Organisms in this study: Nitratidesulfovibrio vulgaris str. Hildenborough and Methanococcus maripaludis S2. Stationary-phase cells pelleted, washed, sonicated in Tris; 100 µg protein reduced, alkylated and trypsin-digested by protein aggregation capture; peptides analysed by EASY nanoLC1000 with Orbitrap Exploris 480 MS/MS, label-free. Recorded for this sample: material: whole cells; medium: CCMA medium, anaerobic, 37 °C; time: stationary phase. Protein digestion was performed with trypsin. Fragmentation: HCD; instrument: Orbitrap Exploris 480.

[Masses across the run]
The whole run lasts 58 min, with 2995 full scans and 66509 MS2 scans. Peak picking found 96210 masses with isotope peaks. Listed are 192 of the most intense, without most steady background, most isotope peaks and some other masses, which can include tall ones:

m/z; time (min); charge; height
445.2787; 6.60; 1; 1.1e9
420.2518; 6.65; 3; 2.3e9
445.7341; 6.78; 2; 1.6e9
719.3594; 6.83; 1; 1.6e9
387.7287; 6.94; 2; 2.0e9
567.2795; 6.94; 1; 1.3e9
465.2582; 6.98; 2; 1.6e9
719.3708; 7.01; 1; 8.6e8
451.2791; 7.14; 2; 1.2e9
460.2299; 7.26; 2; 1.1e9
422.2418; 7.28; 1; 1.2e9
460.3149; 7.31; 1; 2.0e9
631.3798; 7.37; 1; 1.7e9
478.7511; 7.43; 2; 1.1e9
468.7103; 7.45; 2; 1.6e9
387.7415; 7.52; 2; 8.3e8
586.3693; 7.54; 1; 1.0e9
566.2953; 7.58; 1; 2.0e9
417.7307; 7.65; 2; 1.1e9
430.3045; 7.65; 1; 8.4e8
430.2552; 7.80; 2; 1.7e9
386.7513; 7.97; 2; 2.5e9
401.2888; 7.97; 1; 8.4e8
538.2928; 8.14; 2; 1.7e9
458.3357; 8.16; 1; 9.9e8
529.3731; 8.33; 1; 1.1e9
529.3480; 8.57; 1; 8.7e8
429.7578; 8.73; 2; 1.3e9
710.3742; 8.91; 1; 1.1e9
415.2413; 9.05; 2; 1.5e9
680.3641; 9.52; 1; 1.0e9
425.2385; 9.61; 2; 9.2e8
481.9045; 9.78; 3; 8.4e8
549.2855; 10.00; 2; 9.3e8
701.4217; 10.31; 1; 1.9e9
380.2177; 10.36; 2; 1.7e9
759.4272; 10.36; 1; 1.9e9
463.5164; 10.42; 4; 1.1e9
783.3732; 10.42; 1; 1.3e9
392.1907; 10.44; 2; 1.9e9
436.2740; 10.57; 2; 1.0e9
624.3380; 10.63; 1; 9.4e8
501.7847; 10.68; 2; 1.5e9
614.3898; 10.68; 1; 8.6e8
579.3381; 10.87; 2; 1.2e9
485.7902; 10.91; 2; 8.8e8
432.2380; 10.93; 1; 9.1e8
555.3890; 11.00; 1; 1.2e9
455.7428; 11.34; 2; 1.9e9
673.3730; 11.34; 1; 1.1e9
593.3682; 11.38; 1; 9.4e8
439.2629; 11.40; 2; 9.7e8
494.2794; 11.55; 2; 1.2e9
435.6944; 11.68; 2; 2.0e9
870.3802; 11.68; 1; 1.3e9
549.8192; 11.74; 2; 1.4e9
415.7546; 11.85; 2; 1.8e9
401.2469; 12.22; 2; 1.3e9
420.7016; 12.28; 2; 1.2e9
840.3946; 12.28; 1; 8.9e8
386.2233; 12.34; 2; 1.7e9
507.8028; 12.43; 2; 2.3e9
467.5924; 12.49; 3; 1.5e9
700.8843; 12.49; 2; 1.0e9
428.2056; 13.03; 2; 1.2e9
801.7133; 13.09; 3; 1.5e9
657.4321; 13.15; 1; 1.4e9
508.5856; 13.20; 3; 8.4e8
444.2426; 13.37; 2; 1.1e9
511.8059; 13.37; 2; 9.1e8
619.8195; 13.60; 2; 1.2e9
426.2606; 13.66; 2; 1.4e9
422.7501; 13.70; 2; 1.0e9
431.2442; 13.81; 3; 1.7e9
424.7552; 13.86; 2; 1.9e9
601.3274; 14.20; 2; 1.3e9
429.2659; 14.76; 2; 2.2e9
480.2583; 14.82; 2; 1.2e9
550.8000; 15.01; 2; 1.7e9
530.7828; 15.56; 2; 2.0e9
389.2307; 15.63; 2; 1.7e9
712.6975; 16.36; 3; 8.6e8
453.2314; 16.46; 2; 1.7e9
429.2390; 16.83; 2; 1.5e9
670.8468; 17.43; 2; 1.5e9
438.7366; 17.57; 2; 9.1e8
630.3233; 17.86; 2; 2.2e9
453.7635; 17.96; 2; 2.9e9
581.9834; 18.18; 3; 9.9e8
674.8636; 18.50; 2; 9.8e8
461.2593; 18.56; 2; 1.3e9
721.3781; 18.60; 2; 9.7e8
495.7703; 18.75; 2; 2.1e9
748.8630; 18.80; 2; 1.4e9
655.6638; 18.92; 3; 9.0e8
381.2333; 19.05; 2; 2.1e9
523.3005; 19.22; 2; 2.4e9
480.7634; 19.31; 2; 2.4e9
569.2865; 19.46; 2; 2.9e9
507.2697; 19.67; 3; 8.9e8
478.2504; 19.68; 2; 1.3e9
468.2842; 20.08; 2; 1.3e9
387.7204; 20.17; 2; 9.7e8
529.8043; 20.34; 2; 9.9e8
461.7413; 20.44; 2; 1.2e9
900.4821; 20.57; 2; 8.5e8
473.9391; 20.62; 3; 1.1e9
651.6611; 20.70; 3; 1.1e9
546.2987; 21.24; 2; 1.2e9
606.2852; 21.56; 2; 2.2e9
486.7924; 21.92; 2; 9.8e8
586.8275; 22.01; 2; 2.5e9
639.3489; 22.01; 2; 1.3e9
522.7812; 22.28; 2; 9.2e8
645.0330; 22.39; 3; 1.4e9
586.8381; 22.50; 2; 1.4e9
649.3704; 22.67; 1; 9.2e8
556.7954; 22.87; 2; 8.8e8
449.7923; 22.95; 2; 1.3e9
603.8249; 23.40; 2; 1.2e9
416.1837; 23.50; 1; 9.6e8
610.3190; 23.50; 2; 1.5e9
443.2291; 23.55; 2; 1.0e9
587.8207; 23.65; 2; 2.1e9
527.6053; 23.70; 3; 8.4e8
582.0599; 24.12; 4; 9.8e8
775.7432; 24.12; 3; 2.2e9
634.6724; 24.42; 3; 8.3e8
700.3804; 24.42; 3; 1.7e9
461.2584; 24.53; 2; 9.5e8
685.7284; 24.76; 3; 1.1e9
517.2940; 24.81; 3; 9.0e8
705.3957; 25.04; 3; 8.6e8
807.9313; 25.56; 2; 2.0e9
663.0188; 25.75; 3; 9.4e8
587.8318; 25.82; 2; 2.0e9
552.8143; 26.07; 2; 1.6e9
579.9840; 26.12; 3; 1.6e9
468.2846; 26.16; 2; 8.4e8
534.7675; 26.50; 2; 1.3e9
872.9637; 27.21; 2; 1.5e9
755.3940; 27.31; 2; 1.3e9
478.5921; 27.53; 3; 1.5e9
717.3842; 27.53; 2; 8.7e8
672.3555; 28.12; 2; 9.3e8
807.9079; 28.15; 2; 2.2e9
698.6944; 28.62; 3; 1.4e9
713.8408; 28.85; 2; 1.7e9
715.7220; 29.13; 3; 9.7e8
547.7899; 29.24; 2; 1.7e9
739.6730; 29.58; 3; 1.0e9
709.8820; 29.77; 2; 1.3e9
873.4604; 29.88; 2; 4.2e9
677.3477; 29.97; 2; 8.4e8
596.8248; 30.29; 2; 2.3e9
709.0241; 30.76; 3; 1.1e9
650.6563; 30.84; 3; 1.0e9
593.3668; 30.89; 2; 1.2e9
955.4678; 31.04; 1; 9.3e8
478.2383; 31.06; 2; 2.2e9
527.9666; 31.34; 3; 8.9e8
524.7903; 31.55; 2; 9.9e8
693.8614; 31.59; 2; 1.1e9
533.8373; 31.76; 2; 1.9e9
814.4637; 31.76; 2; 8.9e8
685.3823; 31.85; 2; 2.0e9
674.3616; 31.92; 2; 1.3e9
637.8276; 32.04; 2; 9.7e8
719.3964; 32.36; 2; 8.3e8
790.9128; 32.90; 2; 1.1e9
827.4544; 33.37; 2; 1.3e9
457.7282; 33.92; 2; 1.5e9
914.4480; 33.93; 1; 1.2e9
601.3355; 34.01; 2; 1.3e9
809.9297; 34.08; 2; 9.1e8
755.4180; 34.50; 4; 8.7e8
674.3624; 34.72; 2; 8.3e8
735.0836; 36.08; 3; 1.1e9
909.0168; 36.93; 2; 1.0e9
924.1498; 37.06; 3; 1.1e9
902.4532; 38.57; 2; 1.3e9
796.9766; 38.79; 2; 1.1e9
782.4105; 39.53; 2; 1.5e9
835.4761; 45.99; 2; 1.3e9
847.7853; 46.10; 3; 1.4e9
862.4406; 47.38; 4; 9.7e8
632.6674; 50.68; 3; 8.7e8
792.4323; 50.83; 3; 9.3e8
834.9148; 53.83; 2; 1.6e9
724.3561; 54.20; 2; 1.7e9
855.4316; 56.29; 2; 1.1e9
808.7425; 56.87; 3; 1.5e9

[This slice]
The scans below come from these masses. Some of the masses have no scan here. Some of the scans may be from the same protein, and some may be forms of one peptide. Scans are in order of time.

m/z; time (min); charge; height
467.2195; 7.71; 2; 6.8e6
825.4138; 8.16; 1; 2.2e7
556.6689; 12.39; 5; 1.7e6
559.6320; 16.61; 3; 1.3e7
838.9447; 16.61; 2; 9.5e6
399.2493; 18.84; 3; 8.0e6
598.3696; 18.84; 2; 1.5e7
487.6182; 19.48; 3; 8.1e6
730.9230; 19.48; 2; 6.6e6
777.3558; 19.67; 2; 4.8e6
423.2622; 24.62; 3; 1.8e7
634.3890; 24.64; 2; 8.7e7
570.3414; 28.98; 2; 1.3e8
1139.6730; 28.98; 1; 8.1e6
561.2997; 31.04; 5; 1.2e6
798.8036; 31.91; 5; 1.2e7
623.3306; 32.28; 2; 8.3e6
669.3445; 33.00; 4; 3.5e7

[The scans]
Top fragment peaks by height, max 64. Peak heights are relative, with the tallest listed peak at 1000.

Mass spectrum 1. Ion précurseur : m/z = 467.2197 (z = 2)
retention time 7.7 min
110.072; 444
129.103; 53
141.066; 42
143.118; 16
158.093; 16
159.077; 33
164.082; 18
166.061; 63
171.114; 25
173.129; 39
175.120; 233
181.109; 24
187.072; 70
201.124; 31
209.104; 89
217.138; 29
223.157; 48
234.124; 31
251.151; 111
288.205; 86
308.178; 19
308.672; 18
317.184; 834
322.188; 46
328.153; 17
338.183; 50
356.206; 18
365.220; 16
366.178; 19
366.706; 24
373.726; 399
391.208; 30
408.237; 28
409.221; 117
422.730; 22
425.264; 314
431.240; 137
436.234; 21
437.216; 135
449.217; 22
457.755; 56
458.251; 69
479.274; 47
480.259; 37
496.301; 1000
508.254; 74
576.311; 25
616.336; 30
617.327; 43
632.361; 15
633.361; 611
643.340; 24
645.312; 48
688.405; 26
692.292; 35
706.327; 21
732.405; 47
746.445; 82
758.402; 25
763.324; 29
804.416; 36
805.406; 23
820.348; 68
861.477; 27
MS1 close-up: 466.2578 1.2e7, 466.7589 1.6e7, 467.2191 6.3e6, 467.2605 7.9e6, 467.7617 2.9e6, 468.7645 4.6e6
What each peak is:
mz,ion
175.120,y1+ +R
692.292,y6+
763.324,y7+ +A
820.348,y8+ +G
171.114,b2+ +LG
158.093,y1-NH3+
143.118,a2+
Suggested sequence: LGAGEDSER
Probability: 60%
Protein: Glycosyl transferase, group 2 family protein (DVU_2992, Q726W4, Nitratidesulfovibrio vulgaris), if the peptide is right

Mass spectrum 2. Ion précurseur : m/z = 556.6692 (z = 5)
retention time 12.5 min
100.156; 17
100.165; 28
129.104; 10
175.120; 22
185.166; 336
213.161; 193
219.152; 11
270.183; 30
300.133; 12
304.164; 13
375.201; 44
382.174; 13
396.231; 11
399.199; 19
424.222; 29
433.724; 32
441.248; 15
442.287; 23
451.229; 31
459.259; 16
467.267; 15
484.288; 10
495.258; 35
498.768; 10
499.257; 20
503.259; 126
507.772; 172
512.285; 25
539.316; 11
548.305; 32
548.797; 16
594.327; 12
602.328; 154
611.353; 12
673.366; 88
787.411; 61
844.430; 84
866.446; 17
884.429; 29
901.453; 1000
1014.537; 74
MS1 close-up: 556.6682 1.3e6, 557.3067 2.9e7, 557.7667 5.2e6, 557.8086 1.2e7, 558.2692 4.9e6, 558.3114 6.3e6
What each peak is: none
Suggested sequence: not identified
Part of the spectrum fits: VLGGNAVQAER, charge 2, m/z 557.31; its peaks: y1+ 175.120, b2+ 213.161, b3+ 270.183, y2+ 304.164, y3+ 375.201, b5+ 441.248, y4+ 503.259, b6+ 512.285, y5+ 602.328, b7+ 611.353, y6+ 673.366, y7+ 787.411, y8+ 844.430, y9+ 901.453, y10+ 1014.537

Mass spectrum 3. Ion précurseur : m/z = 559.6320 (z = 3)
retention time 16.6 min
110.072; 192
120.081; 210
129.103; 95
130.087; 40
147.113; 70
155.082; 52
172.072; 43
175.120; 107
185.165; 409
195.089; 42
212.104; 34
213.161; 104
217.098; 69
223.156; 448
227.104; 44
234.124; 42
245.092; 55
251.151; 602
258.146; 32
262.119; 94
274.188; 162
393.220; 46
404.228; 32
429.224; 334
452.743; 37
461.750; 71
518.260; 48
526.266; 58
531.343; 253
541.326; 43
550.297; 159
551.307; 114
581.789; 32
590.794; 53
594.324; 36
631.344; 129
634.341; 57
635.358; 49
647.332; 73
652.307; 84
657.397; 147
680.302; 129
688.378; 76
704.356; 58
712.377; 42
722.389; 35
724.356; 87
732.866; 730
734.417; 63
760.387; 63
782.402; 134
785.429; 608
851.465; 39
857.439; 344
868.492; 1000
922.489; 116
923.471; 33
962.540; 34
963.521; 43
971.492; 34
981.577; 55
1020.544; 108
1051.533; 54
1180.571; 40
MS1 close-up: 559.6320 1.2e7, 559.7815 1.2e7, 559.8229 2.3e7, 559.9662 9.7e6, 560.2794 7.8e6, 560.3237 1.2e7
What each peak is:
mz,ion
175.120,y1+ +R
404.228,y4+ +AGT
688.378,y8+
785.429,y9+ +P
393.220,y9++
922.489,y10+ +H
461.750,y10++
1051.533,y11+ +E
526.266,y11++
1180.571,y12+ +E
590.794,y12++
647.332,y13++ +L
704.356,y14++ +N
732.866,y15++ +G
782.402,y16++ +V
213.161,b2+ +LV
452.743,y10-H2O++
581.789,y12-H2O++
724.356,y15-NH3++
971.492,b9-H2O+
185.165,a2+
110.072,immonium H
Suggested sequence: LVGNLEEHPGAGVAGTR
Probability: 99%
Protein: Glycosyl transferase, group 2 family protein (DVU_2992, Q726W4, Nitratidesulfovibrio vulgaris)
Probably mixed in: FNPELADQGK, charge 2, m/z 559.78; its peaks: y1+ 147.113, b2+ 262.119, y5+ 518.260, y6+ 631.344, y7+ 760.387, y8+ 857.439

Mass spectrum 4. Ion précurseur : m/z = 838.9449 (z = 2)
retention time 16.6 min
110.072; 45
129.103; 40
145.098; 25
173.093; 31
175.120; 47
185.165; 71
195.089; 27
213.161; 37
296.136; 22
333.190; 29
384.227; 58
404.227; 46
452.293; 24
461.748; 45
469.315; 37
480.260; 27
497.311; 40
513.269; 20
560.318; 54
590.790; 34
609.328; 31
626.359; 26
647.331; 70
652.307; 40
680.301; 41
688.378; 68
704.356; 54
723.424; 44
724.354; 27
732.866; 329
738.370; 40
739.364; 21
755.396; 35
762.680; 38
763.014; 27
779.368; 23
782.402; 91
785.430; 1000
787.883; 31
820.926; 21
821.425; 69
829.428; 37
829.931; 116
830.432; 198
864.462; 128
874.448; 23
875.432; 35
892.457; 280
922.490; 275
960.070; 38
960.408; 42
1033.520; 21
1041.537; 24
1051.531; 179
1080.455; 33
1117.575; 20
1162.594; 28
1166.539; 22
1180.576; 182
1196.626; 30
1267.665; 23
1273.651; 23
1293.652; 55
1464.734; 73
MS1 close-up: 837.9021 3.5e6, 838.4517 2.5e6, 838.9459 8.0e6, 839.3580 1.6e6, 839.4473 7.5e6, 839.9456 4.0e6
Same neutral mass as scan 3, at another charge and at about the same time. Shared peaks include scan 3's y10++, y11+, y12+, y12++, y13++, y14++, y15++ and y16++.
What each peak is:
mz,ion
175.120,y1+ +R
333.190,y3+ +GT
404.227,y4+ +A
560.318,y6+ +GV
688.378,y8+ +GA
785.430,y9+ +P
922.490,y10+ +H
461.748,y10++
1051.531,y11+ +E
1180.576,y12+ +E
590.790,y12++
1293.652,y13+ +L
647.331,y13++
704.356,y14++ +N
1464.734,y15+ +G
732.866,y15++
782.402,y16++ +V
213.161,b2+ +LV
384.227,b4+ +GN
497.311,b5+ +L
626.359,b6+ +E
755.396,b7+ +E
892.457,b8+ +H
1117.575,b11+ +PGA
1273.651,b13+ +GV
1033.520,y11-H2O+
724.354,y15-NH3++
609.328,b6-NH3+
738.370,b7-NH3+
874.448,b8-H2O+
875.432,b8-NH3+
185.165,a2+
469.315,a5+
864.462,a8+
829.931,precursor-H2O++
830.432,precursor-NH3++
110.072,immonium H
Suggested sequence: LVGNLEEHPGAGVAGTR
Probability: 99%
Protein: Glycosyl transferase, group 2 family protein (DVU_2992, Q726W4, Nitratidesulfovibrio vulgaris)

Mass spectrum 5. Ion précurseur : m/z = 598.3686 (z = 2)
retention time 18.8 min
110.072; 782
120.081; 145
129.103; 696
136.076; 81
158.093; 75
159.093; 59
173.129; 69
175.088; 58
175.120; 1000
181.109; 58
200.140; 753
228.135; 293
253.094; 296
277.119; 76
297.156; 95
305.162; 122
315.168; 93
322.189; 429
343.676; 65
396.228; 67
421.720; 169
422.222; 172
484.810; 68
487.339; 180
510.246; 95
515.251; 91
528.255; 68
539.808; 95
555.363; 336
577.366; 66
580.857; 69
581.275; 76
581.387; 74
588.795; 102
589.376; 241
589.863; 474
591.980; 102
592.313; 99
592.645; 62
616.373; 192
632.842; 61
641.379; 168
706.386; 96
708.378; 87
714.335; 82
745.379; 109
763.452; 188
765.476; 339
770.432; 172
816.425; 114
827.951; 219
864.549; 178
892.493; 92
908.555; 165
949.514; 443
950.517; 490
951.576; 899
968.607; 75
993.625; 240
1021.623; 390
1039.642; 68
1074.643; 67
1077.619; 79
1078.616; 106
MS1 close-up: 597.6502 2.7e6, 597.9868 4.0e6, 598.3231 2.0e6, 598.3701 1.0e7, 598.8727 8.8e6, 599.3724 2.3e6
What each peak is:
mz,ion
175.120,y1+ +R
555.363,y5+
968.607,y9+
484.810,y9++
228.135,b2+ +NI
315.168,b3+ +S
641.379,b6+ +VAR
1021.623,b10+
158.093,y1-NH3+
765.476,y7-NH3+
864.549,y8-NH3+
951.576,y9-NH3+
297.156,b3-H2O+
396.228,b4-H2O+
200.140,a2+
993.625,a10+
589.863,precursor-NH3++
Suggested sequence: NISVARPGLIR
Probability: 90%
Protein: Glycosyl transferase, group 2 family protein (DVU_2992, Q726W4, Nitratidesulfovibrio vulgaris)

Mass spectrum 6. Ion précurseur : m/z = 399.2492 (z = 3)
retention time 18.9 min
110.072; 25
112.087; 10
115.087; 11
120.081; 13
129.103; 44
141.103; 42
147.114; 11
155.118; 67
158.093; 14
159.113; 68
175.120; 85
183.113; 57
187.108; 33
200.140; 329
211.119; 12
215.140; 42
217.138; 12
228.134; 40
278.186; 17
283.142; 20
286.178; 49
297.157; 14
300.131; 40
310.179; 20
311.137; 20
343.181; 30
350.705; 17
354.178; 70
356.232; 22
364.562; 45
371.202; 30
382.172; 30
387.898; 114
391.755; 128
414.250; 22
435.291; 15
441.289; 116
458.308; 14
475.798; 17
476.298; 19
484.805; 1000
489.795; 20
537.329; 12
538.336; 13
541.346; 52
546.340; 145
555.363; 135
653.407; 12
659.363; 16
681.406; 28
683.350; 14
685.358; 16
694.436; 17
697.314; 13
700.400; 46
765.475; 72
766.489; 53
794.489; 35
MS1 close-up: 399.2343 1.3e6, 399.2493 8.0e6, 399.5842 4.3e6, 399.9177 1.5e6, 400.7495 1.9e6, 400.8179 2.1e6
Same neutral mass as scan 5, at another charge and at about the same time. Shared peaks include scan 5's b2+, y1+, y5+ and y9++.
What each peak is:
mz,ion
175.120,y1+ +R
458.308,y4+ +GLI
555.363,y5+ +P
278.186,y5++
356.232,y6++ +R
391.755,y7++ +A
441.289,y8++ +V
484.805,y9++ +S
541.346,y10++ +I
228.134,b2+ +NI
158.093,y1-NH3+
538.336,y5-NH3+
694.436,y6-NH3+
765.475,y7-NH3+
475.798,y9-H2O++
297.157,b3-H2O+
200.140,a2+
159.113,internal SV-CO
187.108,internal SV
414.250,internal SVAR
112.087,immonium R-NH3
476.298,y9-H2O++ iso1
Suggested sequence: NISVARPGLIR
Probability: 99%
Protein: Glycosyl transferase, group 2 family protein (DVU_2992, Q726W4, Nitratidesulfovibrio vulgaris)

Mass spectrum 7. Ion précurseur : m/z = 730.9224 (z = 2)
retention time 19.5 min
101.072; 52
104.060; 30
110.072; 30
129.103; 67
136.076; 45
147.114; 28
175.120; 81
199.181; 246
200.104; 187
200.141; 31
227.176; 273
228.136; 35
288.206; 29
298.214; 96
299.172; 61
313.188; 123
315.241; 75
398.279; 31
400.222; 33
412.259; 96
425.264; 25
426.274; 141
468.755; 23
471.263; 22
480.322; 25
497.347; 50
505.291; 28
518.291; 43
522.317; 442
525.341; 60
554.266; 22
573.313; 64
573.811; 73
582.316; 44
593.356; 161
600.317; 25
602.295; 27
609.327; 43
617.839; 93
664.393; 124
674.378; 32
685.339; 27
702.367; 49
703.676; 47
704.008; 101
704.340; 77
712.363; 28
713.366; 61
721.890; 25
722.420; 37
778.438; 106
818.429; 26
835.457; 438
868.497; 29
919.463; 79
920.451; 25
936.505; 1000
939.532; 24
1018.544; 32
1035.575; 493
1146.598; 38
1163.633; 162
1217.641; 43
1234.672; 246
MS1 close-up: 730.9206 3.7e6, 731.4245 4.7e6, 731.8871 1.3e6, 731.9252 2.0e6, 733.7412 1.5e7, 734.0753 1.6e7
What each peak is:
mz,ion
175.120,y1+ +R
288.206,y2+ +L
425.264,y3+ +H
522.317,y4+ +P
593.356,y5+ +A
664.393,y6+ +A
778.438,y7+ +N
835.457,y8+ +G
936.505,y9+ +T
468.755,y9++
1035.575,y10+ +V
518.291,y10++
1163.633,y11+ +Q
582.316,y11++
1234.672,y12+ +A
617.839,y12++
674.378,y13++ +L
227.176,b2+ +IL
298.214,b3+ +A
426.274,b4+ +Q
525.341,b5+ +V
868.497,b9+
939.532,b10+ +A
505.291,y4-NH3+
818.429,y8-NH3+
1018.544,y10-NH3+
1146.598,y11-NH3+
573.313,y11-H2O++
573.811,y11-NH3++
1217.641,y12-NH3+
609.327,y12-NH3++
199.181,a2+
398.279,a4+
497.347,a5+
200.104,internal AQ
200.141,internal QV-CO
228.136,internal QV
299.172,internal AQV
313.188,internal LAQ
400.222,internal AQVT
412.259,internal LAQV
101.072,immonium Q
110.072,immonium H
Suggested sequence: ILAQVTGNAAPHLR
Probability: 99%
Protein: Glycosyl transferase, group 2 family protein (DVU_2992, Q726W4, Nitratidesulfovibrio vulgaris)

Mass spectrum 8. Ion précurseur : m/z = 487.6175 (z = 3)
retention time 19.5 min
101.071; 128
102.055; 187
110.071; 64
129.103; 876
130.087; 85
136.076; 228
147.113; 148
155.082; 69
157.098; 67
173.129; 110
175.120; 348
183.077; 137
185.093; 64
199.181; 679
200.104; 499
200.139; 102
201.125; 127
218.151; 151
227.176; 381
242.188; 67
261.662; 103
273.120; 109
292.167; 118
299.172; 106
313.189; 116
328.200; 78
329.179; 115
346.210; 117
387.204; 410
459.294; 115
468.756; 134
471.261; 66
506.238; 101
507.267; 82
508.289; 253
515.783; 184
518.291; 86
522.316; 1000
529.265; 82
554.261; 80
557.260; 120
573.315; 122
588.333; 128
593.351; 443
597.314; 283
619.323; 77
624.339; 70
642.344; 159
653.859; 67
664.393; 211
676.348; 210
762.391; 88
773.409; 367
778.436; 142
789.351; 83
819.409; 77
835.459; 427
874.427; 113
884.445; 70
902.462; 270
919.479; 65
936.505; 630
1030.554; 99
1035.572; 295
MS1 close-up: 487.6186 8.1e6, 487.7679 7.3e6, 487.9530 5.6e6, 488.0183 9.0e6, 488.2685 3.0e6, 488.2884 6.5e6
Same neutral mass as scan 7, in a different charge state and at about the same time. Recurring here: that scan's y5+, y6+, y7+, y8+, y9+, y9++, y10+ and y10++.
What each peak is:
mz,ion
175.120,y1+ +R
522.316,y4+ +PHL
261.662,y4++
593.351,y5+ +A
664.393,y6+ +A
778.436,y7+ +N
835.459,y8+ +G
936.505,y9+ +T
468.756,y9++
1035.572,y10+ +V
518.291,y10++
227.176,b2+ +IL
919.479,y9-NH3+
573.315,y11-H2O++
199.181,a2+
173.129,internal VT-CO
200.104,internal AQ
201.125,internal VT
273.120,internal TGN
299.172,internal AQV
313.189,internal LAQ
101.071,immonium Q
110.071,immonium H
Suggested sequence: ILAQVTGNAAPHLR
Probability: 99%
Protein: Glycosyl transferase, group 2 family protein (DVU_2992, Q726W4, Nitratidesulfovibrio vulgaris)
Probably mixed in: IKSPSEIYKEGQEIQAK, charge 4, m/z 487.77; its peaks: y1+ 147.113, y2+ 218.151, b2+ 242.188, y3+ 346.210, y4+ 459.294, y5+ 588.333, b6+ 642.344, y8+ 902.462, y9+ 1030.554

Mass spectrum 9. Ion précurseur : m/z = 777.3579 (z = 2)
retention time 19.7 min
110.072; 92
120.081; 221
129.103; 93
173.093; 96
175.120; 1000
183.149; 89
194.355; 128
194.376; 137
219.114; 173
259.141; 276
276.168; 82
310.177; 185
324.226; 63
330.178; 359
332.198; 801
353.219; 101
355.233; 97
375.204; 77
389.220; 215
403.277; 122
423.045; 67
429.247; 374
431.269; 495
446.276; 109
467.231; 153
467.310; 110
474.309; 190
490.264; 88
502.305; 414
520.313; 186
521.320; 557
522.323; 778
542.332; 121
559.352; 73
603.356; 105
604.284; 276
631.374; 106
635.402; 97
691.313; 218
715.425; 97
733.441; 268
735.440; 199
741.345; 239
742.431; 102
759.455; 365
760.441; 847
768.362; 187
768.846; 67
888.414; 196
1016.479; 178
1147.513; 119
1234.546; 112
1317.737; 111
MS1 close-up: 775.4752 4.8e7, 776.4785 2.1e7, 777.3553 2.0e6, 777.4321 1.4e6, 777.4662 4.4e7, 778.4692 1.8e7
What each peak is:
mz,ion
175.120,y1+ +R
467.231,y3+ +YE
604.284,y4+ +H
741.345,y5+ +H
888.414,y6+ +F
1016.479,y7+ +Q
1147.513,y8+ +M
1234.546,y9+ +S
691.313,y10++ +F
173.093,b2+ +AT
768.846,precursor-NH3++
110.072,immonium H
120.081,immonium F
Suggested sequence: ATFSMQFHHYER
Probability: 99%
Protein: Elongation factor G (fusA, Q72CI3, Nitratidesulfovibrio vulgaris)

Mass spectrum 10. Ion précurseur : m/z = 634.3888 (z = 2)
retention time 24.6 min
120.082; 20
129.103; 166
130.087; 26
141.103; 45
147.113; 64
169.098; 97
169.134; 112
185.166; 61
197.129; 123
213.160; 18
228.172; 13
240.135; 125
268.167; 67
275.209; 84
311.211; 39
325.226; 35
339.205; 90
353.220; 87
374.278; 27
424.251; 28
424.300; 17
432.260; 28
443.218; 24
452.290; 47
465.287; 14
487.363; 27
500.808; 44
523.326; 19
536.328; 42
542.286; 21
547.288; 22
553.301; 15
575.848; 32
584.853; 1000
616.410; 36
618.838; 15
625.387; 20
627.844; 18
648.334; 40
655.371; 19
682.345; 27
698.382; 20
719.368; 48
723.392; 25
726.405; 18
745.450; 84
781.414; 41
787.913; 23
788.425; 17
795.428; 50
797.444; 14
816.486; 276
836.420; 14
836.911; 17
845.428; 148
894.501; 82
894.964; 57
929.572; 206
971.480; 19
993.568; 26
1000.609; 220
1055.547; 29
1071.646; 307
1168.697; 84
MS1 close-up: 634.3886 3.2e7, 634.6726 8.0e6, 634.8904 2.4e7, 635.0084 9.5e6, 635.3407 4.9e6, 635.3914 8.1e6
What each peak is:
mz,ion
147.113,y1+ +K
275.209,y2+ +K
374.278,y3+ +V
487.363,y4+ +L
616.410,y5+ +E
745.450,y6+ +E
816.486,y7+ +A
929.572,y8+ +L
465.287,y8++
1000.609,y9+ +A
500.808,y9++
1071.646,y10+ +A
536.328,y10++
1168.697,y11+ +P
584.853,y11++
197.129,b2+ +VP
268.167,b3+ +A
339.205,b4+ +A
452.290,b5+ +L
523.326,b6+ +A
781.414,b8+ +EE
894.501,b9+ +L
993.568,b10+ +V
129.103,y1-H2O+
130.087,y1-NH3+
575.848,y11-H2O++
169.134,a2+
311.211,a4+
625.387,precursor-H2O++
141.103,internal PA-CO
169.098,internal PA
228.172,internal VK
240.135,internal PAA
353.220,internal PAAL
443.218,internal LAEE
553.301,internal PAALAE
Suggested sequence: VPAALAEELVKK
Probability: 99%
Protein: Elongation factor G (fusA, Q72CI3, Nitratidesulfovibrio vulgaris)
Probably mixed in: LVDEARELEKATDAVSR, charge 3, m/z 634.67; its peaks: b2+ 213.160, y4+ 432.260, y5+ 547.288, y6+ 648.334, y7+ 719.368, b9+ 1055.547

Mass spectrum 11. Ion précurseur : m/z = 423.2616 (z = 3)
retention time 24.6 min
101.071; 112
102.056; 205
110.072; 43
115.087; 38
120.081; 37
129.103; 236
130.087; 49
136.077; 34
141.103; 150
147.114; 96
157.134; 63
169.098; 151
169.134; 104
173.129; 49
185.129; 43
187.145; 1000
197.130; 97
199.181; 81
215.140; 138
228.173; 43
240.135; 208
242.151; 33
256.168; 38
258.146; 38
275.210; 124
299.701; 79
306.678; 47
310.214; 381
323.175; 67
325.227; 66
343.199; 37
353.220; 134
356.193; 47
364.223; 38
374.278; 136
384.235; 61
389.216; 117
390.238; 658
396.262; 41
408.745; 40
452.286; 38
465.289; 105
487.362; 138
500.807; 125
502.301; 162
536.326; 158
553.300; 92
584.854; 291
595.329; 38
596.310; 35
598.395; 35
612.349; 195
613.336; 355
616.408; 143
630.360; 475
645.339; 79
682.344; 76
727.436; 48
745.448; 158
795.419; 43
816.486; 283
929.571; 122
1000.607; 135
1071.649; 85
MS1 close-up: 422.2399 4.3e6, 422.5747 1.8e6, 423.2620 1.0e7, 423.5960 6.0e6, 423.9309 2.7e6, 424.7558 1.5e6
Same neutral mass as scan 10, at another charge and at about the same time. The peaks in common include that scan's y7+, y8+, y8++, y9+, y9++, y10+, y10++ and y11++.
What each peak is:
mz,ion
147.114,y1+ +K
275.210,y2+ +K
374.278,y3+ +V
487.362,y4+ +L
616.408,y5+ +E
745.448,y6+ +E
816.486,y7+ +A
408.745,y7++
929.571,y8+ +L
465.289,y8++
1000.607,y9+ +A
500.807,y9++
1071.649,y10+ +A
536.326,y10++
584.854,y11++ +P
390.238,y11+++
197.130,b2+ +VP
452.286,b5+ +AAL
129.103,y1-H2O+
130.087,y1-NH3+
598.395,y5-H2O+
299.701,y5-H2O++
727.436,y6-H2O+
364.223,y6-H2O++
169.134,a2+
240.135,internal PAA
256.168,internal AAL
353.220,internal PAAL
553.300,internal PAALAE
102.056,immonium E
Suggested sequence: VPAALAEELVKK
Probability: 99%
Protein: Elongation factor G (fusA, Q72CI3, Nitratidesulfovibrio vulgaris)

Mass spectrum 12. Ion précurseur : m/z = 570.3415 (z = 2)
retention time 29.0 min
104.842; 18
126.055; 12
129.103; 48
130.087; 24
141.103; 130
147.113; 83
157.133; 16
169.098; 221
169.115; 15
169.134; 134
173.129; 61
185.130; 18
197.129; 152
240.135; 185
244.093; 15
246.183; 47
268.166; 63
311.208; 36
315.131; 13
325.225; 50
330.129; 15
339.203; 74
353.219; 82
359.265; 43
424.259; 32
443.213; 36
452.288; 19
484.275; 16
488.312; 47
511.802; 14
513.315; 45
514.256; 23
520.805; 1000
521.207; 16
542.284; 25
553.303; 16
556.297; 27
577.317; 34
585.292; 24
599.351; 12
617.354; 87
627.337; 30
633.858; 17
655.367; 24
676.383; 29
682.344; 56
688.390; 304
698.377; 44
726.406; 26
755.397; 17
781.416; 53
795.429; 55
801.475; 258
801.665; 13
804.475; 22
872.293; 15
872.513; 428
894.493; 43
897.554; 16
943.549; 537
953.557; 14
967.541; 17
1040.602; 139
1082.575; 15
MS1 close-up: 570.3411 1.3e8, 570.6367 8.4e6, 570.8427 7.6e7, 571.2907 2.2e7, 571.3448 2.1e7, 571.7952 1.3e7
Against scan 11, the neutral mass is about 128.09 Da lighter. The peaks in common include scan 11's b2+, b5+ and y1+. Moved by the same mass: scan 11's y3+ to 246.183 (y2+ here), y4+ to 359.265 (y3+ here), y5+ to 488.312 (y4+ here), y6+ to 617.354 (y5+ here), y7+ to 688.390 (y6+ here).
What each peak is:
mz,ion
147.113,y1+ +K
246.183,y2+ +V
359.265,y3+ +L
488.312,y4+ +E
617.354,y5+ +E
688.390,y6+ +A
801.475,y7+ +L
872.513,y8+ +A
943.549,y9+ +A
1040.602,y10+ +P
520.805,y10++
197.129,b2+ +VP
268.166,b3+ +A
339.203,b4+ +A
452.288,b5+ +L
781.416,b8+ +AEE
894.493,b9+ +L
129.103,y1-H2O+
130.087,y1-NH3+
511.802,y10-H2O++
169.134,a2+
311.208,a4+
141.103,internal PA-CO
157.133,internal AL-CO
169.098,internal PA
185.130,internal AL
240.135,internal PAA
330.129,internal AEE
353.219,internal PAAL
424.259,internal PAALA
443.213,internal LAEE
553.303,internal PAALAE
Suggested sequence: VPAALAEELVK
Probability: 99%
Protein: Elongation factor G (fusA, Q72CI3, Nitratidesulfovibrio vulgaris)

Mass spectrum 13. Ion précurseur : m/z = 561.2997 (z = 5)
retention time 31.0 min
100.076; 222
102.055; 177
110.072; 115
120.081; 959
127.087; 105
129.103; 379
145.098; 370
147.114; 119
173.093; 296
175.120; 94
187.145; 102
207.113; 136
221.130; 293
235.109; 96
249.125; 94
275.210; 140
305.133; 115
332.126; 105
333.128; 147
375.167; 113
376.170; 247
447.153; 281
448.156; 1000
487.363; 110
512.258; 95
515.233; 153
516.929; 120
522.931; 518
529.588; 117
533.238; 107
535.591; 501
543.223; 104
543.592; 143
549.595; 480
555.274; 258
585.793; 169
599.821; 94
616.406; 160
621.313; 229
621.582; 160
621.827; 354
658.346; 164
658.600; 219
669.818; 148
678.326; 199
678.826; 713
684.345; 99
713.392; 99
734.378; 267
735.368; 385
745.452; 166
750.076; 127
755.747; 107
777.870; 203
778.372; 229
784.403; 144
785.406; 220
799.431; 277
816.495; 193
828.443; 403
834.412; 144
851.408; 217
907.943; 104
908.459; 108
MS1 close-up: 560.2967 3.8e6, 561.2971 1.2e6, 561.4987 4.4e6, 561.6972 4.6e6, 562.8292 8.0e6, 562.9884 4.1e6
Compared with scan 10, this peptide measures about 1534.70 Da heavier. Recurring here: scan 10's y1+, y2+, y4+, y5+, y6+ and y7+.
What each peak is:
mz,ion
147.114,y1+ +K
275.210,y2+ +K
487.363,y4+ +LV
616.406,y5+ +E
745.452,y6+ +E
816.495,y7+ +A
755.747,y19+++
799.431,y20+++ +M
828.443,y21+++ +S
173.093,b2+ +AT
129.103,y1-H2O+
145.098,a2+
102.055,immonium E
110.072,immonium H
120.081,immonium F
Suggested sequence: ATFSMQFHHYERVPAALAEELVKK
Probability: 90%
Protein: Elongation factor G (fusA, Q72CI3, Nitratidesulfovibrio vulgaris)

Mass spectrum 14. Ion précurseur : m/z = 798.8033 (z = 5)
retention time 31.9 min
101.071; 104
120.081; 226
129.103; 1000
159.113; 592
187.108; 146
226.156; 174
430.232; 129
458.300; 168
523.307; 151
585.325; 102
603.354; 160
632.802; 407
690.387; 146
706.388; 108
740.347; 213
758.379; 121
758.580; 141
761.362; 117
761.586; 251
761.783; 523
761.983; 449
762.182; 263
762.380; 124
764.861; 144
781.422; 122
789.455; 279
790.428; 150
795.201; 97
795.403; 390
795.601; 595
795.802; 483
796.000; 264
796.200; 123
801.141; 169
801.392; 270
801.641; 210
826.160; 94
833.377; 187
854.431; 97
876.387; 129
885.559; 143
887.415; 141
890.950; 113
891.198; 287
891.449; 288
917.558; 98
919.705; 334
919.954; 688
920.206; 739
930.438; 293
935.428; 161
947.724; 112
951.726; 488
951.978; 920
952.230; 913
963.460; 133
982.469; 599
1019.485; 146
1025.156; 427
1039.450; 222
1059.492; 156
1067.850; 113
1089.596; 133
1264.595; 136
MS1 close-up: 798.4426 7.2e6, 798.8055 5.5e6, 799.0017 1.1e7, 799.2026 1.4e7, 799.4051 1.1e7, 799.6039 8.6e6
What each peak is: none
Suggested sequence: none found

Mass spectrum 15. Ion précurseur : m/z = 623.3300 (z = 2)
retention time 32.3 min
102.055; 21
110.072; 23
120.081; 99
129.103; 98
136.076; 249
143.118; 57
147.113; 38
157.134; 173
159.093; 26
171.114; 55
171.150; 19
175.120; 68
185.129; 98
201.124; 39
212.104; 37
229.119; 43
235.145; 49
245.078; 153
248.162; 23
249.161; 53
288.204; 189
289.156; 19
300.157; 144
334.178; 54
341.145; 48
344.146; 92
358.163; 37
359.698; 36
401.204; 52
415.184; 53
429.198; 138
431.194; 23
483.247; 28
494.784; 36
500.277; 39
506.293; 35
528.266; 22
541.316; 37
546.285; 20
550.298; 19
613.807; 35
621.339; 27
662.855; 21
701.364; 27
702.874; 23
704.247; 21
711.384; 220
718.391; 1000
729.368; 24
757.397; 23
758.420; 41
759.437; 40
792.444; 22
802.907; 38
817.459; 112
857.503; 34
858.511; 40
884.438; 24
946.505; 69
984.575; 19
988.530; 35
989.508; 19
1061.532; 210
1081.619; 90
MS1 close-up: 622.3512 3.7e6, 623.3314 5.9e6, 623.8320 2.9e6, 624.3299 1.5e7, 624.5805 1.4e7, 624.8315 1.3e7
What each peak is:
mz,ion
175.120,y1+ +R
288.204,y2+ +L
550.298,y4+ +FD
621.339,y5+ +A
718.391,y6+ +P
359.698,y6++
817.459,y7+ +V
946.505,y8+ +E
1061.532,y9+ +D
185.129,b2+ +AL
300.157,b3+ +D
429.198,b4+ +E
528.266,b5+ +V
701.364,y6-NH3+
157.134,a2+
401.204,a4+
500.277,a5+
201.124,internal LD-CO
229.119,internal LD
245.078,internal DE
344.146,internal DEV
358.163,internal LDE
431.194,internal PAFD
102.055,immonium E
120.081,immonium F
Suggested sequence: ALDEVPAFDLR
Probability: 99%
Protein: Glycosyl transferase, group 2 family protein (DVU_2992, Q726W4, Nitratidesulfovibrio vulgaris)

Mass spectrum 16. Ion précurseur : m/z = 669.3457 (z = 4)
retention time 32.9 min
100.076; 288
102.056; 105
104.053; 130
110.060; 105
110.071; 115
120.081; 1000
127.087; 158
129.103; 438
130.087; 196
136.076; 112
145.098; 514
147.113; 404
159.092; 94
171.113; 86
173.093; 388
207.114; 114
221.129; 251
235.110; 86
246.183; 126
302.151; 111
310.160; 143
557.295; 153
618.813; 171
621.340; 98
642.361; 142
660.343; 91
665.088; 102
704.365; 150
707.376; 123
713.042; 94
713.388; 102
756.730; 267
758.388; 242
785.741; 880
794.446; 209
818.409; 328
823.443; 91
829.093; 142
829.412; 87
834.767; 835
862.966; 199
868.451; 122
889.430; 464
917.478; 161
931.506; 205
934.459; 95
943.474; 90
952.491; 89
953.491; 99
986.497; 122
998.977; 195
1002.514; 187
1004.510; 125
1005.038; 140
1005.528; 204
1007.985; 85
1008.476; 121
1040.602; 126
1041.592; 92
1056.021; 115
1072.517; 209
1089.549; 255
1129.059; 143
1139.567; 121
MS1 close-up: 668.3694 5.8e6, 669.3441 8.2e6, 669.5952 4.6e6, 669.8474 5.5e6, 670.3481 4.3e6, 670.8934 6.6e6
Compared with scan 13, this peptide measures about 128.11 Da lighter. The peaks in common include that scan's b2+ and y1+. Shifted by that mass, divided by the ion's charge: scan 13's y19+++ to 713.042 (y18+++ here), y20+++ to 756.730 (y19+++ here), y21+++ to 785.741 (y20+++ here).
What each peak is:
mz,ion
147.113,y1+ +K
246.183,y2+ +V
1040.602,y10+
794.446,y14++
862.966,y15++ +H
931.506,y16++ +H
621.340,y16+++
1005.038,y17++ +F
713.042,y18+++ +Q
756.730,y19+++ +M
785.741,y20+++ +S
834.767,y21+++ +F
868.451,y22+++ +T
173.093,b2+ +AT
129.103,y1-H2O+
130.087,y1-NH3+
302.151,b3-H2O+
145.098,a2+
665.088,precursor-NH3++++
207.114,internal FS-CO
235.110,internal FS
102.056,immonium E
104.053,immonium M
110.071,immonium H
120.081,immonium F
136.076,immonium Y
Suggested sequence: ATFSMQFHHYERVPAALAEELVK
Probability: 99%
Protein: Elongation factor G (fusA, Q72CI3, Nitratidesulfovibrio vulgaris)

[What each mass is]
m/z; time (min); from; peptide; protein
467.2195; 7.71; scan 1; LGAGEDSER (uncertain); Glycosyl transferase, group 2 family protein (Q726W4), if the peptide is right
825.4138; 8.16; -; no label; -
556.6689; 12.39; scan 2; no label; -
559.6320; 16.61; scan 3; LVGNLEEHPGAGVAGTR; Glycosyl transferase, group 2 family protein (Q726W4)
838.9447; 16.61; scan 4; LVGNLEEHPGAGVAGTR; Glycosyl transferase, group 2 family protein (Q726W4)
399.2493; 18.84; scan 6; NISVARPGLIR; Glycosyl transferase, group 2 family protein (Q726W4)
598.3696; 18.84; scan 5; NISVARPGLIR; Glycosyl transferase, group 2 family protein (Q726W4)
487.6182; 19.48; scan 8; ILAQVTGNAAPHLR; Glycosyl transferase, group 2 family protein (Q726W4)
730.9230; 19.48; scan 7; ILAQVTGNAAPHLR; Glycosyl transferase, group 2 family protein (Q726W4)
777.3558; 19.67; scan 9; ATFSMQFHHYER; fusA
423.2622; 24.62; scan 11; VPAALAEELVKK; fusA
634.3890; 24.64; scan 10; VPAALAEELVKK; fusA
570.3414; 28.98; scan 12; VPAALAEELVK; fusA
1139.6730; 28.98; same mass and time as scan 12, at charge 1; VPAALAEELVK; fusA
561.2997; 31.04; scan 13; ATFSMQFHHYERVPAALAEELVKK; fusA
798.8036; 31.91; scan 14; no label; -
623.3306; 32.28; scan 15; ALDEVPAFDLR; Glycosyl transferase, group 2 family protein (Q726W4)
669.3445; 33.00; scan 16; ATFSMQFHHYERVPAALAEELVK; fusA

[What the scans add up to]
- Scans 3, 4, 5, 6, 7, 8 and 15: 4 peptides of Glycosyl transferase, group 2 family protein (DVU_2992, Q726W4, Nitratidesulfovibrio vulgaris). These scans cover residues 83-96, 366-382, 398-408 and 443-453 of its 538 residues. Scan 1 may belong here too.
- Scans 9, 10, 11, 12, 13 and 16: 5 peptides of Elongation factor G (fusA, Q72CI3, Nitratidesulfovibrio vulgaris). These scans cover residues 666-689 of its 691 residues.